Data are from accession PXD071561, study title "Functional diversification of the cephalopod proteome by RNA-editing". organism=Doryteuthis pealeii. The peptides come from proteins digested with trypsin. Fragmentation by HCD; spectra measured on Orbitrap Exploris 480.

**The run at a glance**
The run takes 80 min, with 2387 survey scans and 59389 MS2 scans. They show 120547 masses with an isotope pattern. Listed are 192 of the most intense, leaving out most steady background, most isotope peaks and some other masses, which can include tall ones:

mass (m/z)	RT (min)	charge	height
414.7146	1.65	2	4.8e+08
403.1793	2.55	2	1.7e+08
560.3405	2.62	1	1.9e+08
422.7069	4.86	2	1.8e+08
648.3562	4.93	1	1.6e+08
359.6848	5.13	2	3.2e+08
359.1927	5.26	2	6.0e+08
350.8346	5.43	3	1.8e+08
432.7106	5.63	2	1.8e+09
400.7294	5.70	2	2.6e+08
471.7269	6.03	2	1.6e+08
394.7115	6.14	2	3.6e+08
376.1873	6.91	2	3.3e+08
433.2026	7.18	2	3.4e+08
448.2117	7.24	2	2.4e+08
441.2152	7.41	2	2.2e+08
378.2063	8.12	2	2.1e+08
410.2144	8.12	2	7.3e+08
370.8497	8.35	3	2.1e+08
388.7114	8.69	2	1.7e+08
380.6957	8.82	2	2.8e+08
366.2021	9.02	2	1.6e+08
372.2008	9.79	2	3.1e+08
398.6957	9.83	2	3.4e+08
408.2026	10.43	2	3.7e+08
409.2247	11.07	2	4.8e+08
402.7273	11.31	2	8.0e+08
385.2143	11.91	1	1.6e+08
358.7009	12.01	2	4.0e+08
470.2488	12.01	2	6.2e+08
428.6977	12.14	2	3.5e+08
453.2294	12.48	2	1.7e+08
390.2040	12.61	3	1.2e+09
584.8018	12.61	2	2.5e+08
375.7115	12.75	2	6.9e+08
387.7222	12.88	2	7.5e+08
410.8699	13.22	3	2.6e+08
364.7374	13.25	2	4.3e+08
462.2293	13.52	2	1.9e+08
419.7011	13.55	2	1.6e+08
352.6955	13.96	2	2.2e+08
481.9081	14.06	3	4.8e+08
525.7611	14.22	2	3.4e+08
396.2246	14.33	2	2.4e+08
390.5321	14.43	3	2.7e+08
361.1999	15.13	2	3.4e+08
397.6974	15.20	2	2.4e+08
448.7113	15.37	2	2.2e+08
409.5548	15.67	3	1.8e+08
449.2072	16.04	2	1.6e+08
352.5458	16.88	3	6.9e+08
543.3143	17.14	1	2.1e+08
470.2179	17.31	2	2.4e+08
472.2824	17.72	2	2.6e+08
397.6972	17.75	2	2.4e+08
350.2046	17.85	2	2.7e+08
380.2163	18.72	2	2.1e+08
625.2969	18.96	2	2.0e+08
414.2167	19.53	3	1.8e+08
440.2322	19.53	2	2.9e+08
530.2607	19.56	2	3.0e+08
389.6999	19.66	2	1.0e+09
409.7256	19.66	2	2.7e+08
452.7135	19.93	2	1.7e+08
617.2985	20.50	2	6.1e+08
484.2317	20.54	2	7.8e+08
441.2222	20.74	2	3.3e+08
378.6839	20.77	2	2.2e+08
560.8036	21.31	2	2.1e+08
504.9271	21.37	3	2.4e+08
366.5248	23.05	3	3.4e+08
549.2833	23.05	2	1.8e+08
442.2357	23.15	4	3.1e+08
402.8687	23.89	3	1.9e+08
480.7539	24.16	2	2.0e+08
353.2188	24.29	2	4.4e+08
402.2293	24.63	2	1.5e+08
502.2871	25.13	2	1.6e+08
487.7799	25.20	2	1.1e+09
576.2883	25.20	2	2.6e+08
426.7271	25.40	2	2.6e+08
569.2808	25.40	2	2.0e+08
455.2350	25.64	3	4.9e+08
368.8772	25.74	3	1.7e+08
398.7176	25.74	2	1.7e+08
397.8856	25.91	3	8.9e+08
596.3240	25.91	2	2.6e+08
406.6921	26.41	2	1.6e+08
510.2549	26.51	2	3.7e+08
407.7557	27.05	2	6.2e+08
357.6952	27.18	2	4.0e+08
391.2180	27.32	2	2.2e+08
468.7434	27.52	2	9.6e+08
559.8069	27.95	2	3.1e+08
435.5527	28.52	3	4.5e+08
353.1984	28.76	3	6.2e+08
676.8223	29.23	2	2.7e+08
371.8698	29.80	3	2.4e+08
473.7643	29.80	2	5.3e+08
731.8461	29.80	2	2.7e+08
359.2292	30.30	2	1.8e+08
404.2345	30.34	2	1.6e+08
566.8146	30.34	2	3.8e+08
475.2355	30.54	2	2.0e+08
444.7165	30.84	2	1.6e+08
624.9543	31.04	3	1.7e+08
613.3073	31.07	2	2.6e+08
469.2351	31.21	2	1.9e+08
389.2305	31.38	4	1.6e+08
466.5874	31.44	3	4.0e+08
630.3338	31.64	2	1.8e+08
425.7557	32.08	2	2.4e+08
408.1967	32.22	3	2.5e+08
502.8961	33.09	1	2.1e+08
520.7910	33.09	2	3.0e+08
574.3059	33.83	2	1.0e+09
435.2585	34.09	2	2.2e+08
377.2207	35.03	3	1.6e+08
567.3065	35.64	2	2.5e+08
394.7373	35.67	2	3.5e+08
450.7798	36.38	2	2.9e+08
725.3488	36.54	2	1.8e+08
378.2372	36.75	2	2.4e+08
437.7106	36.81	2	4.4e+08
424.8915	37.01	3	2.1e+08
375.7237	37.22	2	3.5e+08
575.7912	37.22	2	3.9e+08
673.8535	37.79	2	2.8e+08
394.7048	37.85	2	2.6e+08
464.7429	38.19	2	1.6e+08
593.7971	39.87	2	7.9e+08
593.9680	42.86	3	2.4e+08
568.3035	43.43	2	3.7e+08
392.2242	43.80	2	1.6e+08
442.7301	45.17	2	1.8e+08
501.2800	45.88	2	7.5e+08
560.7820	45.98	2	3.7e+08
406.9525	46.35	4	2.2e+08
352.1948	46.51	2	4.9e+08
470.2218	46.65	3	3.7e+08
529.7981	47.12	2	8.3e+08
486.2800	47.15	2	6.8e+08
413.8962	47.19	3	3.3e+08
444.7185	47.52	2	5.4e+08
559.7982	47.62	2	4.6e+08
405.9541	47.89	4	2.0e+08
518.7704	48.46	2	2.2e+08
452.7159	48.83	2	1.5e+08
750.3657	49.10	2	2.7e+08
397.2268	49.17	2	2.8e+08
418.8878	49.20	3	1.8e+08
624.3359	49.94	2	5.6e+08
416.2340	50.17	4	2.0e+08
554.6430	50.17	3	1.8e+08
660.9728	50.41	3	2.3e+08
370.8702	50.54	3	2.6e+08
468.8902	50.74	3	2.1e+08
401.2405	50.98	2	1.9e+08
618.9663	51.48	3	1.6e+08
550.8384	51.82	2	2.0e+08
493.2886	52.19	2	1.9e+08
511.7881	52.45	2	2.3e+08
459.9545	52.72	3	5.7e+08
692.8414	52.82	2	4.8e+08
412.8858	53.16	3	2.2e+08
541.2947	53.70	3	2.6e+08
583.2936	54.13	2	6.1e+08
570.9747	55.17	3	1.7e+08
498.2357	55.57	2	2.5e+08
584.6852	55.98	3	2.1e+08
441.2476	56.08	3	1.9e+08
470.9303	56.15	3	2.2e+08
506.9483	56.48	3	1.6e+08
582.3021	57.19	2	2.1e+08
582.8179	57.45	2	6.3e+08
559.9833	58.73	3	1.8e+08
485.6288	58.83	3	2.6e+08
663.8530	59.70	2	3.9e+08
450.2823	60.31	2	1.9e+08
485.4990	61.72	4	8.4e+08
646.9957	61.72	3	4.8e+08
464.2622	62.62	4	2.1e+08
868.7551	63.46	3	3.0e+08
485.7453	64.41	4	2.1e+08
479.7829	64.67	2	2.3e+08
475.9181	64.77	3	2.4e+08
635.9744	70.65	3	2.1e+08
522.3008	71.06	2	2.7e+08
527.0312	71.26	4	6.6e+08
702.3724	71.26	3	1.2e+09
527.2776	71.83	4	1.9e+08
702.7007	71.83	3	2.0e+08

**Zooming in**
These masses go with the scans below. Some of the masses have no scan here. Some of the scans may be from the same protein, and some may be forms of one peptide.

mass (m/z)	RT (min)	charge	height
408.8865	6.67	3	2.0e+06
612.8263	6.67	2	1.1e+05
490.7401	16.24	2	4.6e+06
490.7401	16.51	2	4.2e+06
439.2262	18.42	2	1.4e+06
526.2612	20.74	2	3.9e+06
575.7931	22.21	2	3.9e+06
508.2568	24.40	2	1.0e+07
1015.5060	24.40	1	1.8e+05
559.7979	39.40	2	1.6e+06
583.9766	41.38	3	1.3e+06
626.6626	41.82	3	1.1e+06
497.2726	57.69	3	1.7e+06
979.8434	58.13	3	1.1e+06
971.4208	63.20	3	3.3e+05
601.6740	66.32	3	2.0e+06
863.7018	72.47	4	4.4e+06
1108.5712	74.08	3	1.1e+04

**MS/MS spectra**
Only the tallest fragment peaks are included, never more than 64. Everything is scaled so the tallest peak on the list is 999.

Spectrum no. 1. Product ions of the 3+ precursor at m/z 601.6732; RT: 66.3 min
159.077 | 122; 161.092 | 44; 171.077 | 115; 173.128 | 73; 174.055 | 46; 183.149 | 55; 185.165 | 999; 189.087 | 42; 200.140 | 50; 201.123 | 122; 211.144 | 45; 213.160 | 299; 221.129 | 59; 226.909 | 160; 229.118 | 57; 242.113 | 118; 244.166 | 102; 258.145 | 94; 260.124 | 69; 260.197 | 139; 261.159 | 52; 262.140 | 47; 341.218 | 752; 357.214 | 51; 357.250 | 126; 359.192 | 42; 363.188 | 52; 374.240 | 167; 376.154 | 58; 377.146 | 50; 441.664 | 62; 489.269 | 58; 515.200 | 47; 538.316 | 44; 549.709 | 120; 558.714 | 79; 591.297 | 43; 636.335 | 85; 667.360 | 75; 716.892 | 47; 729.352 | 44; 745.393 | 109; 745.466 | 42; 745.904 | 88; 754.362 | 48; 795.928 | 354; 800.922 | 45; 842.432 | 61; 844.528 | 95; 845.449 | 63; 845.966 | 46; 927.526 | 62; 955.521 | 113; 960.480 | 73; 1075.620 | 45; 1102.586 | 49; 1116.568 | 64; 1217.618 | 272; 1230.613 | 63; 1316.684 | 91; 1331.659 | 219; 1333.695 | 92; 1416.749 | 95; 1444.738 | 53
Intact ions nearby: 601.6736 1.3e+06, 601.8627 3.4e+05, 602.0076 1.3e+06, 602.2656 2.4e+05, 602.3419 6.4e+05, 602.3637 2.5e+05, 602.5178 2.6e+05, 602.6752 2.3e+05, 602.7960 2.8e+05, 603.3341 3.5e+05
Sequences that fit: {"IVTGVEEGRLIFDNLK": 0.99}
From: Sodium/potassium-transporting ATPase subunit alpha (A4LAB2, Doryteuthis pealeii)
Marked peaks:
ion	m/z
a2	185.165
b2	213.160
int. VTG	258.145
y2	260.197
y3-NH3	357.214
y3	374.240
int. FDN	377.146
y4	489.269
y9²⁺	538.316
y5	636.335
y11²⁺	667.360
y12²⁺	716.892
y14²⁺	795.928
y9	1075.620
y11-NH3	1316.684

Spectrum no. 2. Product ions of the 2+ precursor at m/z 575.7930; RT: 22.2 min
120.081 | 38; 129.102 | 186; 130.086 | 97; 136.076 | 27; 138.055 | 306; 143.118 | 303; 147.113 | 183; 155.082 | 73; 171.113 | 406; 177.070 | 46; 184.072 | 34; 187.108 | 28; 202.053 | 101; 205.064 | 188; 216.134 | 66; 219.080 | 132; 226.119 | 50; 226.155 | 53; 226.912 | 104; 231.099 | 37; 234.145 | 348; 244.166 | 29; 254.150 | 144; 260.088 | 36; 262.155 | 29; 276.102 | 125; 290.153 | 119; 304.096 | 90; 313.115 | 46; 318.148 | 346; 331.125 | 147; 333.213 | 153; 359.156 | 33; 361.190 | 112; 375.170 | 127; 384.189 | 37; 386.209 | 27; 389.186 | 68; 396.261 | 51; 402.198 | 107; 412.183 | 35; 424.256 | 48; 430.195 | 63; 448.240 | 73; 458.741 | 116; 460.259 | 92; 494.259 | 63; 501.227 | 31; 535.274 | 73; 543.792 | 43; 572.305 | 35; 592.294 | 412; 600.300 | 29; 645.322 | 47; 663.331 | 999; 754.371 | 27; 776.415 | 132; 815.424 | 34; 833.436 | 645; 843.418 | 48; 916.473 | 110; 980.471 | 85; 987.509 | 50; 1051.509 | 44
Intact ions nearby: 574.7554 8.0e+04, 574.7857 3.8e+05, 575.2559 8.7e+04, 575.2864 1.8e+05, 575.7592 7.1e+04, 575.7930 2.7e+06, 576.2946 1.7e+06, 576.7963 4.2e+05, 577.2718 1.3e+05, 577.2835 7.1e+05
Sequences that fit: {"VAM[+15.9949]GIAGSDVSK": 0.99}
From: Sodium/potassium-transporting ATPase subunit alpha (A4LAB2, Doryteuthis pealeii)
Marked peaks:
ion	m/z
y1-H2O	129.102
y1-NH3	130.086
a2	143.118
y1	147.113
b2	171.113
int. M[+15.9949]G-CO	177.070
int. VS	187.108
int. M[+15.9949]G	205.064
y2-H2O	216.134
int. AM[+15.9949]	219.080
y2	234.145
b3-CH4SO	254.150
int. GSD	260.088
int. AM[+15.9949]G	276.102
a3	290.153
b3	318.148
int. AGSD	331.125
y3	333.213
int. GSDV	359.156
b4	375.170
int. AM[+15.9949]GI	389.186
b5-CH4SO	424.256
y4	448.240
y5	535.274
precursor-CH4SO²⁺	543.792
y6	592.294
y7-H2O	645.322
y7	663.331
b9-CH4SO	754.371
y8	776.415
y9-H2O	815.424
y9	833.436
y10-CH4SO	916.473
y10	980.471
y11-CH4SO	987.509
y11	1051.509

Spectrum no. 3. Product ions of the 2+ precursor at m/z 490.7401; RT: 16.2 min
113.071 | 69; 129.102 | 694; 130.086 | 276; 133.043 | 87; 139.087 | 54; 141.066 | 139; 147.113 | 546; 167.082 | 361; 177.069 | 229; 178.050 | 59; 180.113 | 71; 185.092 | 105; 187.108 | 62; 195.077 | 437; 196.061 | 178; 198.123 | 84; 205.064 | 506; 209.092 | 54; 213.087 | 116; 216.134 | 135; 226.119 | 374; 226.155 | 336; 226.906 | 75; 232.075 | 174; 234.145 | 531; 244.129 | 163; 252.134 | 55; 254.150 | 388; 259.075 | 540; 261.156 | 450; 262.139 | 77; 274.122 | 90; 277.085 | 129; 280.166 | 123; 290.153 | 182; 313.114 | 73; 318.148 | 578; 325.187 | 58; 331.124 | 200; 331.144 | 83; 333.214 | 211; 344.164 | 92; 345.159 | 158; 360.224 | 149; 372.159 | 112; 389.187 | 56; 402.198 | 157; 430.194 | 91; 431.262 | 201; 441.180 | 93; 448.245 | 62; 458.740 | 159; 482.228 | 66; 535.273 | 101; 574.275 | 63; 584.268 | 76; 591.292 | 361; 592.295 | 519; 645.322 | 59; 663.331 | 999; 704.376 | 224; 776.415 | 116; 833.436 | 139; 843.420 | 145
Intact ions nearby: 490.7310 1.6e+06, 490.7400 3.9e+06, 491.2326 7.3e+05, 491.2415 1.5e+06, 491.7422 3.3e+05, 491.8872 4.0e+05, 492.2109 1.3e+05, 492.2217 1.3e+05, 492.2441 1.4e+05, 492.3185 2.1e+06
Against scan 2, this peptide measures about 170.11 Da lighter. Shared peaks include that scan's y2, y3, y4, y5, y6, y7, y8 and y9. Shifted by that mass: scan 2's b4 to 205.064 (b2 here).
Sequences that fit: {"M[+15.9949]GIAGSDVSK": 0.99}
From: Sodium/potassium-transporting ATPase subunit alpha (A4LAB2, Doryteuthis pealeii)
Marked peaks:
ion	m/z
y1-H2O	129.102
y1-NH3	130.086
b2-CH4SO	141.066
y1	147.113
a2	177.069
int. VS	187.108
b2	205.064
y2-H2O	216.134
y2	234.145
b3-CH4SO	254.150
a3	290.153
b3	318.148
b4-CH4SO	325.187
int. AGSD	331.124
y3	333.214
b4	389.187
y4	448.245
precursor-CH4SO²⁺	458.740
precursor-NH3²⁺	482.228
y5	535.273
b7-CH4SO	584.268
y6	592.295
y7-H2O	645.322
y7	663.331
y8	776.415
y9	833.436

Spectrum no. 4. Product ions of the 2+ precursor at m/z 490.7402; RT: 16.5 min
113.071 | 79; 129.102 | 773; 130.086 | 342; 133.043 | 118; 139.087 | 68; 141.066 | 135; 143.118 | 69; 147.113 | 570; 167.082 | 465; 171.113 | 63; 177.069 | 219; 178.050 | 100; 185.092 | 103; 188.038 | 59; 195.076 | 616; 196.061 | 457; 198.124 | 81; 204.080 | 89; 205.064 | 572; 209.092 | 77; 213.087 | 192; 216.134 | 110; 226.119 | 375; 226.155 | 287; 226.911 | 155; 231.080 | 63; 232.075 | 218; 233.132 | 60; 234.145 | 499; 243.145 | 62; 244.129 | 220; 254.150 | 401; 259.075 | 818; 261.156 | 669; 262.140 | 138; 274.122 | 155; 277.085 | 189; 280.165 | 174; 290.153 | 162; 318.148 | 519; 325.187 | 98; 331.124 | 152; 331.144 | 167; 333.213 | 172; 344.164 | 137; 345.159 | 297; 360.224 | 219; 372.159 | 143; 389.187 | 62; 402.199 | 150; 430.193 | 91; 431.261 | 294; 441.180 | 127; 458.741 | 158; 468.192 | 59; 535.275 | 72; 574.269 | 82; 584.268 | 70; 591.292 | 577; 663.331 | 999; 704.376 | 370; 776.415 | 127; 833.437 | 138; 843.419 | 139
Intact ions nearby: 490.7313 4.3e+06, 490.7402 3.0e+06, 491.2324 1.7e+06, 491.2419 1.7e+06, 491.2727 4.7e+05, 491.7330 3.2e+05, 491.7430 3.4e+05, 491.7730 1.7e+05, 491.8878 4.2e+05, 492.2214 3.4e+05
The same precursor as scan 3 and at about the same time. The peaks in common include scan 3's b4, y1, y2, y3, y5, y7, y8 and y9.
Sequences that fit: {"M[+15.9949]GIAGSDVSK": 0.99}
From: Sodium/potassium-transporting ATPase subunit alpha (A4LAB2, Doryteuthis pealeii)
Marked peaks:
ion	m/z
y1-H2O	129.102
y1-NH3	130.086
b2-CH4SO	141.066
y1	147.113
a2	177.069
b2	205.064
y2-H2O	216.134
y2	234.145
b3-CH4SO	254.150
a3	290.153
b3	318.148
b4-CH4SO	325.187
int. AGSD	331.124
y3	333.213
b4	389.187
precursor-CH4SO²⁺	458.741
y5	535.275
b7-CH4SO	584.268
y7	663.331
y8	776.415
y9	833.437

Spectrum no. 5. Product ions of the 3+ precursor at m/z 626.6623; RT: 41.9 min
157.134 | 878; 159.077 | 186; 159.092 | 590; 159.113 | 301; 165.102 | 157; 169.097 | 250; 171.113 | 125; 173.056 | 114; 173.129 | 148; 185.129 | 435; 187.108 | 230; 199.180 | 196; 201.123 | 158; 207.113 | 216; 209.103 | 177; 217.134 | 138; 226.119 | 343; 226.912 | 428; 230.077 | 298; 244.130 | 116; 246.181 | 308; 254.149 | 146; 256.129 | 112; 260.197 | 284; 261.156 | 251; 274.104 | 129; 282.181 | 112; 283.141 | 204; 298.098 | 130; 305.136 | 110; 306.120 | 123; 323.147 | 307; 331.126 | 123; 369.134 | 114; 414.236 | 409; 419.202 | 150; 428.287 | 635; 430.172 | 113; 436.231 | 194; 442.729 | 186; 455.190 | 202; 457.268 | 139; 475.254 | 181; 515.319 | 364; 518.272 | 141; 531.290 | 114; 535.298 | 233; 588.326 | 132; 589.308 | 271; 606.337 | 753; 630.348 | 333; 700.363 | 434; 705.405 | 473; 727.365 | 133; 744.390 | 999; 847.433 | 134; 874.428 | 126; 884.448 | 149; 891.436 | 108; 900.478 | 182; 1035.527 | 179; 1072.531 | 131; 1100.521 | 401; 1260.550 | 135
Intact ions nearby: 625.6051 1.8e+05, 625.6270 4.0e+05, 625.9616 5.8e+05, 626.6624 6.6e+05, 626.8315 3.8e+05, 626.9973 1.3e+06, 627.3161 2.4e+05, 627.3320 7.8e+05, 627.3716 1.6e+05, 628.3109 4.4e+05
Sequences that fit: {"QGHIVAVTGDGVNDSPALK": 0.99}
From: Sodium/potassium-transporting ATPase subunit alpha (A4LAB2, Doryteuthis pealeii)
Marked peaks:
ion	m/z
int. GDG	230.077
int. SPA	256.129
y2	260.197
int. TGD	274.104
int. PAL	282.181
b3-H2O	305.136
b3-NH3	306.120
b3	323.147
int. TGDG	331.126
b4-NH3	419.202
y4	428.287
b4	436.231
y5	515.319
b5	535.298
b6-H2O	588.326
b6-NH3	589.308
b6	606.337
y6	630.348
b7	705.405
y7-NH3	727.365
y7	744.390
y9	900.478
b11	1035.527
y11	1072.531

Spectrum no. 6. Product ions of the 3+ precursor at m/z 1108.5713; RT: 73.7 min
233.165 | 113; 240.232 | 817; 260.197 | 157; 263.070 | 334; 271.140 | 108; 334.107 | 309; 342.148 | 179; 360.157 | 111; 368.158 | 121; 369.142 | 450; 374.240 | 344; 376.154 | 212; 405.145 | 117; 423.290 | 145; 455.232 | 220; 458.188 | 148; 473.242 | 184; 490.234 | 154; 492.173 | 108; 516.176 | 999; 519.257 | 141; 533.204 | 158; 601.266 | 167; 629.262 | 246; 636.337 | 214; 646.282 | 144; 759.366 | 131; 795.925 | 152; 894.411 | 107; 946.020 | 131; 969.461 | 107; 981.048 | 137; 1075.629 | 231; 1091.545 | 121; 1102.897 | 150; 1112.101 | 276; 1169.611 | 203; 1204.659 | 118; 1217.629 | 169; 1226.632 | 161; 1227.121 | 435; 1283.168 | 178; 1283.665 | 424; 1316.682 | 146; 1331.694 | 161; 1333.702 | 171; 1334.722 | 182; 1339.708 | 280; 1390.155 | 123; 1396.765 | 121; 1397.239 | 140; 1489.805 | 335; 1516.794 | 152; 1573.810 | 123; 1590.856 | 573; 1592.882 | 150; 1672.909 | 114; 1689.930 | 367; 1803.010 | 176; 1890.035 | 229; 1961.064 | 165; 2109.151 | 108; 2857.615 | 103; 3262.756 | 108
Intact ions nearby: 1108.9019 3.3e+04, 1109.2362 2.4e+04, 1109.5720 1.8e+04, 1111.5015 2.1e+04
Compared with scan 1, this peptide measures about 1520.69 Da heavier. The peaks in common include that scan's y2, y3, y5, y9 and y14²⁺.
Sequences that fit: {"QAADM[+15.9949]ILLDDNFASIVTGVEEGRLIFDNLK": 0.99}
From: Sodium/potassium-transporting ATPase subunit alpha (A4LAB2, Doryteuthis pealeii)
Marked peaks:
ion	m/z
y2	260.197
int. DM[+15.9949]	263.070
b3	271.140
int. ADM[+15.9949]	334.107
b4-H2O	368.158
b4-NH3	369.142
y3	374.240
int. DM[+15.9949]I	376.154
int. AADM[+15.9949]	405.145
int. LDDN	458.188
int. IFDN	490.234
int. DDNF	492.173
b5-NH3	516.176
b5	533.204
b6-NH3	629.262
y5	636.337
b6	646.282
b7	759.366
y14²⁺	795.925
b9-H2O	969.461
y18²⁺	981.048
y9	1075.629
precursor-NH3³⁺	1102.897
y10	1204.659
y22-H2O²⁺	1217.629
y22²⁺	1226.632
y23²⁺	1283.168
y23²⁺+i	1283.665
y11-NH3	1316.682
y11	1333.702
y24²⁺	1339.708
y13	1489.805
y14-NH3	1573.810
y14	1590.856
y15-NH3	1672.909
y15	1689.930
y16	1803.010
y17	1890.035
y18	1961.064

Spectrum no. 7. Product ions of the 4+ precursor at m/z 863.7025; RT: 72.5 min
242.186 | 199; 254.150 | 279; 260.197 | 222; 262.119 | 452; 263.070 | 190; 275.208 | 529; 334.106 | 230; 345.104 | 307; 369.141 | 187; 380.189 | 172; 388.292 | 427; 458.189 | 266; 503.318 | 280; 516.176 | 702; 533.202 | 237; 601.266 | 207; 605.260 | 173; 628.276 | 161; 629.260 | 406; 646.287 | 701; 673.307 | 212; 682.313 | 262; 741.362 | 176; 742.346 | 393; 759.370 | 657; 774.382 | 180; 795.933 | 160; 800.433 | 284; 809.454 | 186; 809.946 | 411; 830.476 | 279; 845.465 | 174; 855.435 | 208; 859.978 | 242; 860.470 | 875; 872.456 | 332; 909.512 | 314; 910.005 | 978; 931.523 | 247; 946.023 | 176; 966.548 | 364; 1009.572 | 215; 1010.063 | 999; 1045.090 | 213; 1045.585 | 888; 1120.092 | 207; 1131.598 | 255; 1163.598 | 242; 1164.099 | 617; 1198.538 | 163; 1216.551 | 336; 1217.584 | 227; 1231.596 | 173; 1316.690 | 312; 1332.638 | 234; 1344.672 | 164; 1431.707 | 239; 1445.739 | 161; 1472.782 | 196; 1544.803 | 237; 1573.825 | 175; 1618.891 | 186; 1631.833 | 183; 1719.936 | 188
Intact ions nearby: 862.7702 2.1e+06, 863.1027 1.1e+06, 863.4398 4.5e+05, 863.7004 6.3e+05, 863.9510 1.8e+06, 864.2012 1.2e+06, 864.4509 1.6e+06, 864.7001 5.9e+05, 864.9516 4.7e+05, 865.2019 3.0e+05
Relative to scan 6, this peptide measures about 128.09 Da heavier. Recurring here: that scan's b5, b6 and b7. Moved by the same mass, divided by the ion's charge: that scan's y2 to 388.292 (y3 here), y14²⁺ to 859.978 (y15²⁺ here), y18²⁺ to 1045.090 (y19²⁺ here).
Sequences that fit: {"QAADM[+15.9949]ILLDDNFASIVTGVEEGRLIFDNLKK": 0.90}
From: Sodium/potassium-transporting ATPase subunit alpha (A4LAB2, Doryteuthis pealeii)
Marked peaks:
ion	m/z
y2	275.208
int. ADM[+15.9949]	334.106
int. DDN	345.104
b4-NH3	369.141
y3	388.292
int. LDDN	458.189
b5-NH3	516.176
b5	533.202
b6-H2O	628.276
b6-NH3	629.260
b6	646.287
b7-H2O	741.362
b7-NH3	742.346
b7	759.370
y14²⁺	809.454
b8-NH3	855.435
y15²⁺	859.978
b8	872.456
y16²⁺	909.512
y18²⁺	1009.572
y19²⁺	1045.090
b11-H2O	1198.538
b11	1216.551
b23²⁺	1231.596
b25²⁺	1344.672

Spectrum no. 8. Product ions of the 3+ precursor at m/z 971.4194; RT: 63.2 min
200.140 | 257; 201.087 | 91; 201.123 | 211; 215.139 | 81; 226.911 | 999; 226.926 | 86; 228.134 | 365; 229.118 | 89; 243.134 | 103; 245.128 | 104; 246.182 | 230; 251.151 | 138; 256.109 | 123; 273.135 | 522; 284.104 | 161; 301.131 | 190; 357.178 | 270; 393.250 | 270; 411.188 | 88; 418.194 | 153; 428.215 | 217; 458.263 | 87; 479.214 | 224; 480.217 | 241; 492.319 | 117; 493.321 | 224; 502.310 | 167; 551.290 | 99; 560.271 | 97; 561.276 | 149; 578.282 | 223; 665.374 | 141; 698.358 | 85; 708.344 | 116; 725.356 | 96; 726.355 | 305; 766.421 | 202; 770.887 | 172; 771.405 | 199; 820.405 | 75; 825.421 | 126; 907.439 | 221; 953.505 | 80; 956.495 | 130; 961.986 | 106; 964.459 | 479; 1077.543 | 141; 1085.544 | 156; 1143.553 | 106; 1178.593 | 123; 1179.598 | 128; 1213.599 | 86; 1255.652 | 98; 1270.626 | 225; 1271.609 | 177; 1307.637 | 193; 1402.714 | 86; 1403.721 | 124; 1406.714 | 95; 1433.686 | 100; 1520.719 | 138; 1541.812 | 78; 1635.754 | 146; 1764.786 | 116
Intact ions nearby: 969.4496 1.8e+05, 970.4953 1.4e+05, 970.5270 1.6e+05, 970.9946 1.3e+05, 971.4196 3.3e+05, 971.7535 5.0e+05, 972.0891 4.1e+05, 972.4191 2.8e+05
Sequences that fit: {"NWDSM[+15.9949]GVNDLEDSYGQEW[+3.9949]TYAQRK": 0.90}
From: Sodium/potassium-transporting ATPase subunit alpha (A4LAB2, Doryteuthis pealeii)
Marked peaks:
ion	m/z
a2	273.135
b2-NH3	284.104
b2	301.131
y4	502.310
y5	665.374
y11-H2O²⁺	708.344
y6	766.421
y7	956.495
y8	1085.544
y9	1213.599
y10	1270.626
y11	1433.686
y12	1520.719
y13	1635.754
y14	1764.786

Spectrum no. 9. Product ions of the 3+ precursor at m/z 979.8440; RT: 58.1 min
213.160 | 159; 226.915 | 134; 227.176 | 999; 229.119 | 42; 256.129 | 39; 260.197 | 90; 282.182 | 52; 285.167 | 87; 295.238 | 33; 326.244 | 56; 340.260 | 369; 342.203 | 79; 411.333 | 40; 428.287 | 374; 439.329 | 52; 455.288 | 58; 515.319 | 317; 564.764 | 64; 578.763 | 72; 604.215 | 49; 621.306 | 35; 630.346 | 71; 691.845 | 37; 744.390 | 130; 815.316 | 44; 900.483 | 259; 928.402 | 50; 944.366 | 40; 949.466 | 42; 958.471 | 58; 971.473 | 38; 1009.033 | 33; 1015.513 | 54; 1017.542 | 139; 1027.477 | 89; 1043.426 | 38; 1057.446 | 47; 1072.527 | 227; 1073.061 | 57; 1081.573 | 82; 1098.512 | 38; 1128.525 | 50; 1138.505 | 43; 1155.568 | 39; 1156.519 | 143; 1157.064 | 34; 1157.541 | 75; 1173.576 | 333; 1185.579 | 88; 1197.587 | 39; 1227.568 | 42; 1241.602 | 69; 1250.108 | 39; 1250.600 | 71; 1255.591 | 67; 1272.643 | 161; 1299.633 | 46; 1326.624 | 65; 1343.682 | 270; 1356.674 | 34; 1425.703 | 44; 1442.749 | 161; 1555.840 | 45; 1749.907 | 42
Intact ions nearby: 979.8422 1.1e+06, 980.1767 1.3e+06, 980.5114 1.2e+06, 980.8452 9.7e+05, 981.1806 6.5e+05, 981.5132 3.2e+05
Against scan 5, this peptide measures about 1059.55 Da heavier. Shared peaks include that scan's y2, y4, y5, y6, y7, y9 and y11.
Sequences that fit: {"LIIVEGC[+47.9847]QRQGHIVAVTGDGVNDSPALK": 0.90}
From: Sodium/potassium-transporting ATPase subunit alpha (A4LAB2, Doryteuthis pealeii)
Marked peaks:
ion	m/z
int. IV	213.160
b2	227.176
int. VE	229.119
int. SPA	256.129
y2	260.197
int. PAL	282.182
int. QR	285.167
int. IIV	326.244
b3	340.260
int. IVE	342.203
a4	411.333
y4	428.287
b4	439.329
int. IIVE	455.288
y5	515.319
y6	630.346
b12²⁺	691.845
y7	744.390
y9	900.483
y20-NH3²⁺	1009.033
y10	1015.513
y20²⁺	1017.542
y11	1072.527
y21-NH3²⁺	1073.061
y21²⁺	1081.573
y12-H2O	1155.568
y22²⁺	1157.064
y12	1173.576
y23²⁺	1185.579
y24²⁺	1250.108
y24²⁺+i	1250.600
y13	1272.643
y25²⁺	1299.633
y14	1343.682
y15	1442.749
y16	1555.840
y18	1749.907

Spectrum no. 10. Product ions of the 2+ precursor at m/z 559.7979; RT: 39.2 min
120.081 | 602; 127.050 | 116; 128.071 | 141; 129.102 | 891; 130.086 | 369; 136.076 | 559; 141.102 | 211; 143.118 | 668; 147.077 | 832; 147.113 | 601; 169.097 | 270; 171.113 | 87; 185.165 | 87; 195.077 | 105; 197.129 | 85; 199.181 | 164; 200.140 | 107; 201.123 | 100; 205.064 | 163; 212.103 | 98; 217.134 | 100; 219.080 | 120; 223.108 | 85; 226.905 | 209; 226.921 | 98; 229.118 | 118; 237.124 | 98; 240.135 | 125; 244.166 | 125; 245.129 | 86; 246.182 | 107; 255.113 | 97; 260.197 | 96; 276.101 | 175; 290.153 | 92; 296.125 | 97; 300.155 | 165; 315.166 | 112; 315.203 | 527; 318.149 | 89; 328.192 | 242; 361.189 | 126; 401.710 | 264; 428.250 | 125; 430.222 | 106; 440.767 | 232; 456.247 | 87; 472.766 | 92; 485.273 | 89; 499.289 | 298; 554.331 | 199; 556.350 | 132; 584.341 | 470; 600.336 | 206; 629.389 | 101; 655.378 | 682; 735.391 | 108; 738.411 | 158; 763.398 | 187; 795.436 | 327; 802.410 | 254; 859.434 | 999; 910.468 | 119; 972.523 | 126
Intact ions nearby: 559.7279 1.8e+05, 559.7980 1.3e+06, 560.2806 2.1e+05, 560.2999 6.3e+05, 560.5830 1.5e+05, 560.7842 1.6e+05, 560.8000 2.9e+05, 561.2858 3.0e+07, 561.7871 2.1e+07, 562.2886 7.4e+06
Sequences that fit: {"KADIGVAM[+15.9949]GIAG": 0.99}
From: Sodium/potassium-transporting ATPase subunit alpha (A4LAB2, Doryteuthis pealeii)
Marked peaks:
ion	m/z
y2	147.077
b2	200.140
int. AM[+15.9949]G	276.101
int. ADI	300.155
b3	315.166
int. VAM[+15.9949]	318.149
b7²⁺	328.192
b8²⁺	401.710
b4	428.250
b9²⁺	430.222
b5	485.273
a6	556.350
b6	584.341
b7	655.378
b8-CH4SO	738.411
b9-CH4SO	795.436
b8	802.410
b9	859.434
b10	972.523

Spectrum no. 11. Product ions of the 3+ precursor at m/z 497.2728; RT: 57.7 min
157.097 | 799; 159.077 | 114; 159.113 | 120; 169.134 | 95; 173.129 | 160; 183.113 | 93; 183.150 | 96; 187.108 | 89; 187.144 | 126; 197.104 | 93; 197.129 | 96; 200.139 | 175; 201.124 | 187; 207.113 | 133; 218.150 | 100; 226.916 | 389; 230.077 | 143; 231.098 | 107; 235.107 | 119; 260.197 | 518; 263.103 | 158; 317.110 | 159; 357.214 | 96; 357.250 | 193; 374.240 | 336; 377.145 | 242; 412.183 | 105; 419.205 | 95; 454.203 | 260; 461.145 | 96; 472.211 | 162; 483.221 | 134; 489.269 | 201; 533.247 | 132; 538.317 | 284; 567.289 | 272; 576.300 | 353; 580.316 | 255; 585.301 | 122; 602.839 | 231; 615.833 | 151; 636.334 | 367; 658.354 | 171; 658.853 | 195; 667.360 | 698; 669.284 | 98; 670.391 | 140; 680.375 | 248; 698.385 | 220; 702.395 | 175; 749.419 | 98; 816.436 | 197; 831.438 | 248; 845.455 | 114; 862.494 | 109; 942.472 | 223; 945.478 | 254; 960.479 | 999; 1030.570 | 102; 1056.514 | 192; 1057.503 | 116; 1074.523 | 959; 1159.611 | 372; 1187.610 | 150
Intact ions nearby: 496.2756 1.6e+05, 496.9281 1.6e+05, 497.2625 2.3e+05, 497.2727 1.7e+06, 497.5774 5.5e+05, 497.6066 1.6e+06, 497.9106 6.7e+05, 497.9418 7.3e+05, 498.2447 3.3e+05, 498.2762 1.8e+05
Compared with scan 1, this peptide measures about 313.20 Da lighter. The peaks in common include scan 1's y2, y3, y4, y5, y9²⁺ and y11²⁺.
Sequences that fit: {"GVEEGRLIFDNLK": 0.99}
From: Sodium/potassium-transporting ATPase subunit alpha (A4LAB2, Doryteuthis pealeii)
Marked peaks:
ion	m/z
b2	157.097
y2	260.197
y3-NH3	357.214
y3	374.240
int. FDN	377.145
y4	489.269
y9²⁺	538.317
y10²⁺	602.839
y5	636.334
y11-H2O²⁺	658.354
y11-H2O²⁺+i	658.853
y11²⁺	667.360
y6	749.419

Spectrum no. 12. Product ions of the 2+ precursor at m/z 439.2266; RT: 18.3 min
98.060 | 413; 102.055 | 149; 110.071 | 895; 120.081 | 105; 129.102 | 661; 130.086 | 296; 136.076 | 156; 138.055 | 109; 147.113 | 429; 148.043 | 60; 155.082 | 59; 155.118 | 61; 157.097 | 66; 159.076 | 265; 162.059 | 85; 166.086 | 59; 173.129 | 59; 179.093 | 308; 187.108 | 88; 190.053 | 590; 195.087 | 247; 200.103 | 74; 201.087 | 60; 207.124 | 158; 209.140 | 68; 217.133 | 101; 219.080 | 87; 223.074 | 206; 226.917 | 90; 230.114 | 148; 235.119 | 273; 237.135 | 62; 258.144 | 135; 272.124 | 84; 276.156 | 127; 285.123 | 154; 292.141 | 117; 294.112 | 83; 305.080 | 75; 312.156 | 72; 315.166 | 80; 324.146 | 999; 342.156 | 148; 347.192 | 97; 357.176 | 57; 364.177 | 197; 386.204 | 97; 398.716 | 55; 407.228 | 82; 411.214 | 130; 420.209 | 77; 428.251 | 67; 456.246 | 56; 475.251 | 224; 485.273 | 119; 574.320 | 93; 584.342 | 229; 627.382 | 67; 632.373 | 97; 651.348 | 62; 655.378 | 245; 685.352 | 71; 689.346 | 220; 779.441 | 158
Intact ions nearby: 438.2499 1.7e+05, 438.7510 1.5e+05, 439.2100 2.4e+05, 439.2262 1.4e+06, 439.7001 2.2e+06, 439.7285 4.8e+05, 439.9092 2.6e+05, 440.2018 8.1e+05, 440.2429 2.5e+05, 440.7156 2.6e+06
Relative to scan 10, this peptide measures about 241.14 Da lighter. The peaks in common include scan 10's b3, b4, b5, b6 and b7.
Sequences that fit: {"KADIGVAM[+15.9949]G": 0.75}
From: Sodium/potassium-transporting ATPase subunit alpha (A4LAB2, Doryteuthis pealeii), if the peptide is right
Marked peaks:
ion	m/z
y2-CH4SO	159.076
y2	223.074
y3-CH4SO	230.114
y3	294.112
b3	315.166
y5-CH4SO	386.204
precursor-CH4SO²⁺	407.228
b4	428.251
b5	485.273
b6	584.342
a7	627.382
b7	655.378
y8-CH4SO	685.352

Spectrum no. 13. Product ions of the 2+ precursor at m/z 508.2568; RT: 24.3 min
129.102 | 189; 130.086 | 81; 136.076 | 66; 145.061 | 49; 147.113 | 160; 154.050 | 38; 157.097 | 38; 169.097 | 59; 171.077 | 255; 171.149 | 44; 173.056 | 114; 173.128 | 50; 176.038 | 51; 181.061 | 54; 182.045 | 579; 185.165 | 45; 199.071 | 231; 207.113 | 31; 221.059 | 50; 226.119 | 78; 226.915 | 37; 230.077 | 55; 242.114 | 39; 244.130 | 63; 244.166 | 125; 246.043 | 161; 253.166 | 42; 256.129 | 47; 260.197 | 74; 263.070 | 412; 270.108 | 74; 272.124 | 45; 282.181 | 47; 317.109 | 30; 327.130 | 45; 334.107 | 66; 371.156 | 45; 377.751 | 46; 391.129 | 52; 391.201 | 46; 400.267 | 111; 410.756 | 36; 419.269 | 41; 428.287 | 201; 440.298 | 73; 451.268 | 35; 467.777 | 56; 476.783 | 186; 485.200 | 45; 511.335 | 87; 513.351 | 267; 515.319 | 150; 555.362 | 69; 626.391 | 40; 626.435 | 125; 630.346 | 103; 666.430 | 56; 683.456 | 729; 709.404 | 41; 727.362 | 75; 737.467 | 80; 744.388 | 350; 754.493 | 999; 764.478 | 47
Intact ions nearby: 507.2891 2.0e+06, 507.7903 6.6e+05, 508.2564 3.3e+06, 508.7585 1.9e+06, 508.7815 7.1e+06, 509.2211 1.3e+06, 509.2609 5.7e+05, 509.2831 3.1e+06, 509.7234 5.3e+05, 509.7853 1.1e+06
Relative to scan 5, this peptide measures about 862.47 Da lighter. Shared peaks include that scan's y2, y4, y5, y6 and y7. Moved by the same mass: that scan's b11 to 173.056 (b2 here).
Sequences that fit: {"DGVNDSPALK": 0.99}
From: Sodium/potassium-transporting ATPase subunit alpha (A4LAB2, Doryteuthis pealeii)
Marked peaks:
ion	m/z
y1-H2O	129.102
y1-NH3	130.086
a2	145.061
y1	147.113
b2	173.056
a3	244.130
y2	260.197
b3	272.124
y4	428.287
y5	515.319
y6	630.346
y7-NH3	727.362
y7	744.388

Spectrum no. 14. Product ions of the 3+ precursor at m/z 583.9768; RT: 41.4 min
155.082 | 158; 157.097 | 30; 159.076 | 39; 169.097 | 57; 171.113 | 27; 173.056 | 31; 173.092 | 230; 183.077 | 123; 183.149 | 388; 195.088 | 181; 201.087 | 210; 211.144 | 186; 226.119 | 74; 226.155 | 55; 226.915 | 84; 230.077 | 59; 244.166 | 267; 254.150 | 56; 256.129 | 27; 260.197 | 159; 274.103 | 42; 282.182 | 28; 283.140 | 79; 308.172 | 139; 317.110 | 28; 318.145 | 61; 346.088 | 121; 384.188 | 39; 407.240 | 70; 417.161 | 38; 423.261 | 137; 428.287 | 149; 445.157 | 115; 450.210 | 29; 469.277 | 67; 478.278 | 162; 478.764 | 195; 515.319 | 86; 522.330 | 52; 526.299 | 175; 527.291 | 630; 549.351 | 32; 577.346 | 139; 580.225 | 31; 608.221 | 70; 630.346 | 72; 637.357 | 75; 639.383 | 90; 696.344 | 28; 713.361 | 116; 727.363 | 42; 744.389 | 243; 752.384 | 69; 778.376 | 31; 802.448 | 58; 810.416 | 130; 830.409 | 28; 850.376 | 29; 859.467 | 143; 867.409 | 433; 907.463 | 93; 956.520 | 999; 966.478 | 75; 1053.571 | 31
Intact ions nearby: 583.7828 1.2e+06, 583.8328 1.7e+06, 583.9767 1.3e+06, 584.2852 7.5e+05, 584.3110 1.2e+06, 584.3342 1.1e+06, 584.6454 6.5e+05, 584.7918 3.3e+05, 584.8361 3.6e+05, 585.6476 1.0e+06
Against scan 5, the neutral mass is about 128.06 Da lighter. The peaks in common include scan 5's y2, y4, y5, y6 and y7. Moved by the same mass: scan 5's b3 to 195.088 (b2 here), b4 to 308.172 (b3 here), b5 to 407.240 (b4 here), b6 to 478.278 (b5 here), b7 to 577.346 (b6 here).
Sequences that fit: {"GHIVAVTGDGVNDSPALK": 0.99}
From: Sodium/potassium-transporting ATPase subunit alpha (A4LAB2, Doryteuthis pealeii)
Marked peaks:
ion	m/z
b2	195.088
int. GDG	230.077
int. SPA	256.129
y2	260.197
int. TGD	274.103
int. PAL	282.182
b3	308.172
int. NDS	317.110
b4	407.240
y4	428.287
b5	478.278
y5	515.319
a6	549.351
b6	577.346
y6	630.346
y15-NH3²⁺	713.361
y7-NH3	727.363
y7	744.389
b10	907.463

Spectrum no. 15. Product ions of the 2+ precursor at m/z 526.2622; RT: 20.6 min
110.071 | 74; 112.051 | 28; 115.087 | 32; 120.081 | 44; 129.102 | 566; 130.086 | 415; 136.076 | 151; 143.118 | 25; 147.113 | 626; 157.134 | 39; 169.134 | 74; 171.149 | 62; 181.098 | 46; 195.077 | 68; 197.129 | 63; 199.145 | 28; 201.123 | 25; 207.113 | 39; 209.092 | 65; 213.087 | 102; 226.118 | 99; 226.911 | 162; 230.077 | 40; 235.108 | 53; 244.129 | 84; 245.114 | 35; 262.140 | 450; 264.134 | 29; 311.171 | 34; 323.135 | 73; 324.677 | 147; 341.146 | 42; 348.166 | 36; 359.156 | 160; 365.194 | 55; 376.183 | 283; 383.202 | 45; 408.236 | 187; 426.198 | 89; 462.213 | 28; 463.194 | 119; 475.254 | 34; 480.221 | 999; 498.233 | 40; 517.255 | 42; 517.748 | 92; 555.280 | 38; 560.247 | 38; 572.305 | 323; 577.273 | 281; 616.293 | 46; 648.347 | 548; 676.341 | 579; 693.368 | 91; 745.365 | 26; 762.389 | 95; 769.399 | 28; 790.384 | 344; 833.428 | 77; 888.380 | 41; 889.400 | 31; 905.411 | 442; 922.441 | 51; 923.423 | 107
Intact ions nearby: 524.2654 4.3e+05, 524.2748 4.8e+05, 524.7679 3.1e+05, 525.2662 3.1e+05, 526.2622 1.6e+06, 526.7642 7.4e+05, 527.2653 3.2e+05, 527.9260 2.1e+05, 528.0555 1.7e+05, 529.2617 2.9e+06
Sequences that fit: {"[-17.0265]-QPRDPVNDK": 0.99}
From: Sodium/potassium-transporting ATPase subunit alpha (A4LAB2, Doryteuthis pealeii)
Marked peaks:
ion	m/z
y1-H2O	129.102
y1-NH3	130.086
y1	147.113
int. PV-CO	169.134
a2	181.098
int. PV	197.129
b2	209.092
int. DP	213.087
int. ND	230.077
y2-H2O	244.129
y2-NH3	245.114
y2	262.140
int. PVN	311.171
b3-NH3	348.166
y3-NH3	359.156
b3	365.194
y3	376.183
int. DPVN	426.198
b4-H2O	462.213
b4-NH3	463.194
y4	475.254
b4	480.221
precursor-H2O²⁺	517.255
precursor-NH3²⁺	517.748
y5-NH3	555.280
b5-NH3	560.247
y5	572.305
b5	577.273
a6	648.347
b6	676.341
a7	762.389
b7	790.384
b8-NH3	888.380
b8	905.411

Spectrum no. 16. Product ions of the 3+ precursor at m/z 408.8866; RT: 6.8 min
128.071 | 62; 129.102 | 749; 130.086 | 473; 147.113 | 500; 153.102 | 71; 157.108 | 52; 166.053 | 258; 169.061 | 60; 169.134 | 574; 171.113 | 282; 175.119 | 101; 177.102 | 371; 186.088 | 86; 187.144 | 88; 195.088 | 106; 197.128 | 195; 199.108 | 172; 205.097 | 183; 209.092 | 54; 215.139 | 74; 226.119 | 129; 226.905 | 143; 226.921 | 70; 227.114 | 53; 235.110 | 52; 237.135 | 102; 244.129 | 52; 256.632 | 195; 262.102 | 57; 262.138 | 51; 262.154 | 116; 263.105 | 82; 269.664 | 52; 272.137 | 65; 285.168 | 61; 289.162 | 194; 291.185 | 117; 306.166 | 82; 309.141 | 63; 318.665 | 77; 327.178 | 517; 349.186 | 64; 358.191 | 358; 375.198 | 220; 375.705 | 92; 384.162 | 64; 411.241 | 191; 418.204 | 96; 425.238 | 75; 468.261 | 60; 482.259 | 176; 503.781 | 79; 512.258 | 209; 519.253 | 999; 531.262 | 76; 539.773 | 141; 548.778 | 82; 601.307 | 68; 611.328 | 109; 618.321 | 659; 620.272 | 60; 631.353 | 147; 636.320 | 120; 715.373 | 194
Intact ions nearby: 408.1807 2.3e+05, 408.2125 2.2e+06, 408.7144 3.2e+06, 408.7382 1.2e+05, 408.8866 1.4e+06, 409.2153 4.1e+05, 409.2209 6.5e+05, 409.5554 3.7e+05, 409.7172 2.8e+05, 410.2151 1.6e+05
Sequences that fit: {"RQPRDPVNDK": 0.99}
From: Sodium/potassium-transporting ATPase subunit alpha (A4LAB2, Doryteuthis pealeii)
Marked peaks:
ion	m/z
y1-H2O	129.102
y1-NH3	130.086
y1	147.113
y2-H2O	244.129
y2	262.138
b4²⁺	269.664
b2	285.168
b5-NH3²⁺	318.665
b5²⁺	327.178
b6²⁺	375.705
b7²⁺	425.238
b8²⁺	482.259
b9-NH3²⁺	531.262
b9²⁺	539.773
b5-NH3	636.320

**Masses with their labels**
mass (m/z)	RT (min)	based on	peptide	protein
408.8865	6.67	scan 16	RQPRDPVNDK	Sodium/potassium-transporting ATPase subunit alpha (A4LAB2)
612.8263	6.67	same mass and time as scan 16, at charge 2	RQPRDPVNDK	Sodium/potassium-transporting ATPase subunit alpha (A4LAB2)
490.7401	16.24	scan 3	M[+15.9949]GIAGSDVSK	Sodium/potassium-transporting ATPase subunit alpha (A4LAB2)
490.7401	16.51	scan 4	M[+15.9949]GIAGSDVSK	Sodium/potassium-transporting ATPase subunit alpha (A4LAB2)
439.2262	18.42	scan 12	KADIGVAM[+15.9949]G (uncertain)	Sodium/potassium-transporting ATPase subunit alpha (A4LAB2), if the peptide is right
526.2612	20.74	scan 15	[-17.0265]-QPRDPVNDK	Sodium/potassium-transporting ATPase subunit alpha (A4LAB2)
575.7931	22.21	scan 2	VAM[+15.9949]GIAGSDVSK	Sodium/potassium-transporting ATPase subunit alpha (A4LAB2)
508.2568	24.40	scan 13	DGVNDSPALK	Sodium/potassium-transporting ATPase subunit alpha (A4LAB2)
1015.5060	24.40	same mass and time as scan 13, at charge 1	DGVNDSPALK	Sodium/potassium-transporting ATPase subunit alpha (A4LAB2)
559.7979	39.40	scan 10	KADIGVAM[+15.9949]GIAG	Sodium/potassium-transporting ATPase subunit alpha (A4LAB2)
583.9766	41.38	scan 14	GHIVAVTGDGVNDSPALK	Sodium/potassium-transporting ATPase subunit alpha (A4LAB2)
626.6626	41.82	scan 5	QGHIVAVTGDGVNDSPALK	Sodium/potassium-transporting ATPase subunit alpha (A4LAB2)
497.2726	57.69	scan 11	GVEEGRLIFDNLK	Sodium/potassium-transporting ATPase subunit alpha (A4LAB2)
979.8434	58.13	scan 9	LIIVEGC[+47.9847]QRQGHIVAVTGDGVNDSPALK	Sodium/potassium-transporting ATPase subunit alpha (A4LAB2)
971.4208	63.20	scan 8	NWDSM[+15.9949]GVNDLEDSYGQEW[+3.9949]TYAQRK	Sodium/potassium-transporting ATPase subunit alpha (A4LAB2)
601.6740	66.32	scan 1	IVTGVEEGRLIFDNLK	Sodium/potassium-transporting ATPase subunit alpha (A4LAB2)
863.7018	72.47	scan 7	QAADM[+15.9949]ILLDDNFASIVTGVEEGRLIFDNLKK	Sodium/potassium-transporting ATPase subunit alpha (A4LAB2)
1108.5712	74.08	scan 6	QAADM[+15.9949]ILLDDNFASIVTGVEEGRLIFDNLK	Sodium/potassium-transporting ATPase subunit alpha (A4LAB2)

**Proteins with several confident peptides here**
- Scans 1, 2, 3, 4, 5, 6, 7, 8, 9, 10, 11, 13, 14, 15 and 16: 14 peptides of Sodium/potassium-transporting ATPase subunit alpha (A4LAB2, Doryteuthis pealeii). These scans cover residues 704-779, 839-848 and 894-917 of its 1028 residues. Scan 12 may belong here too.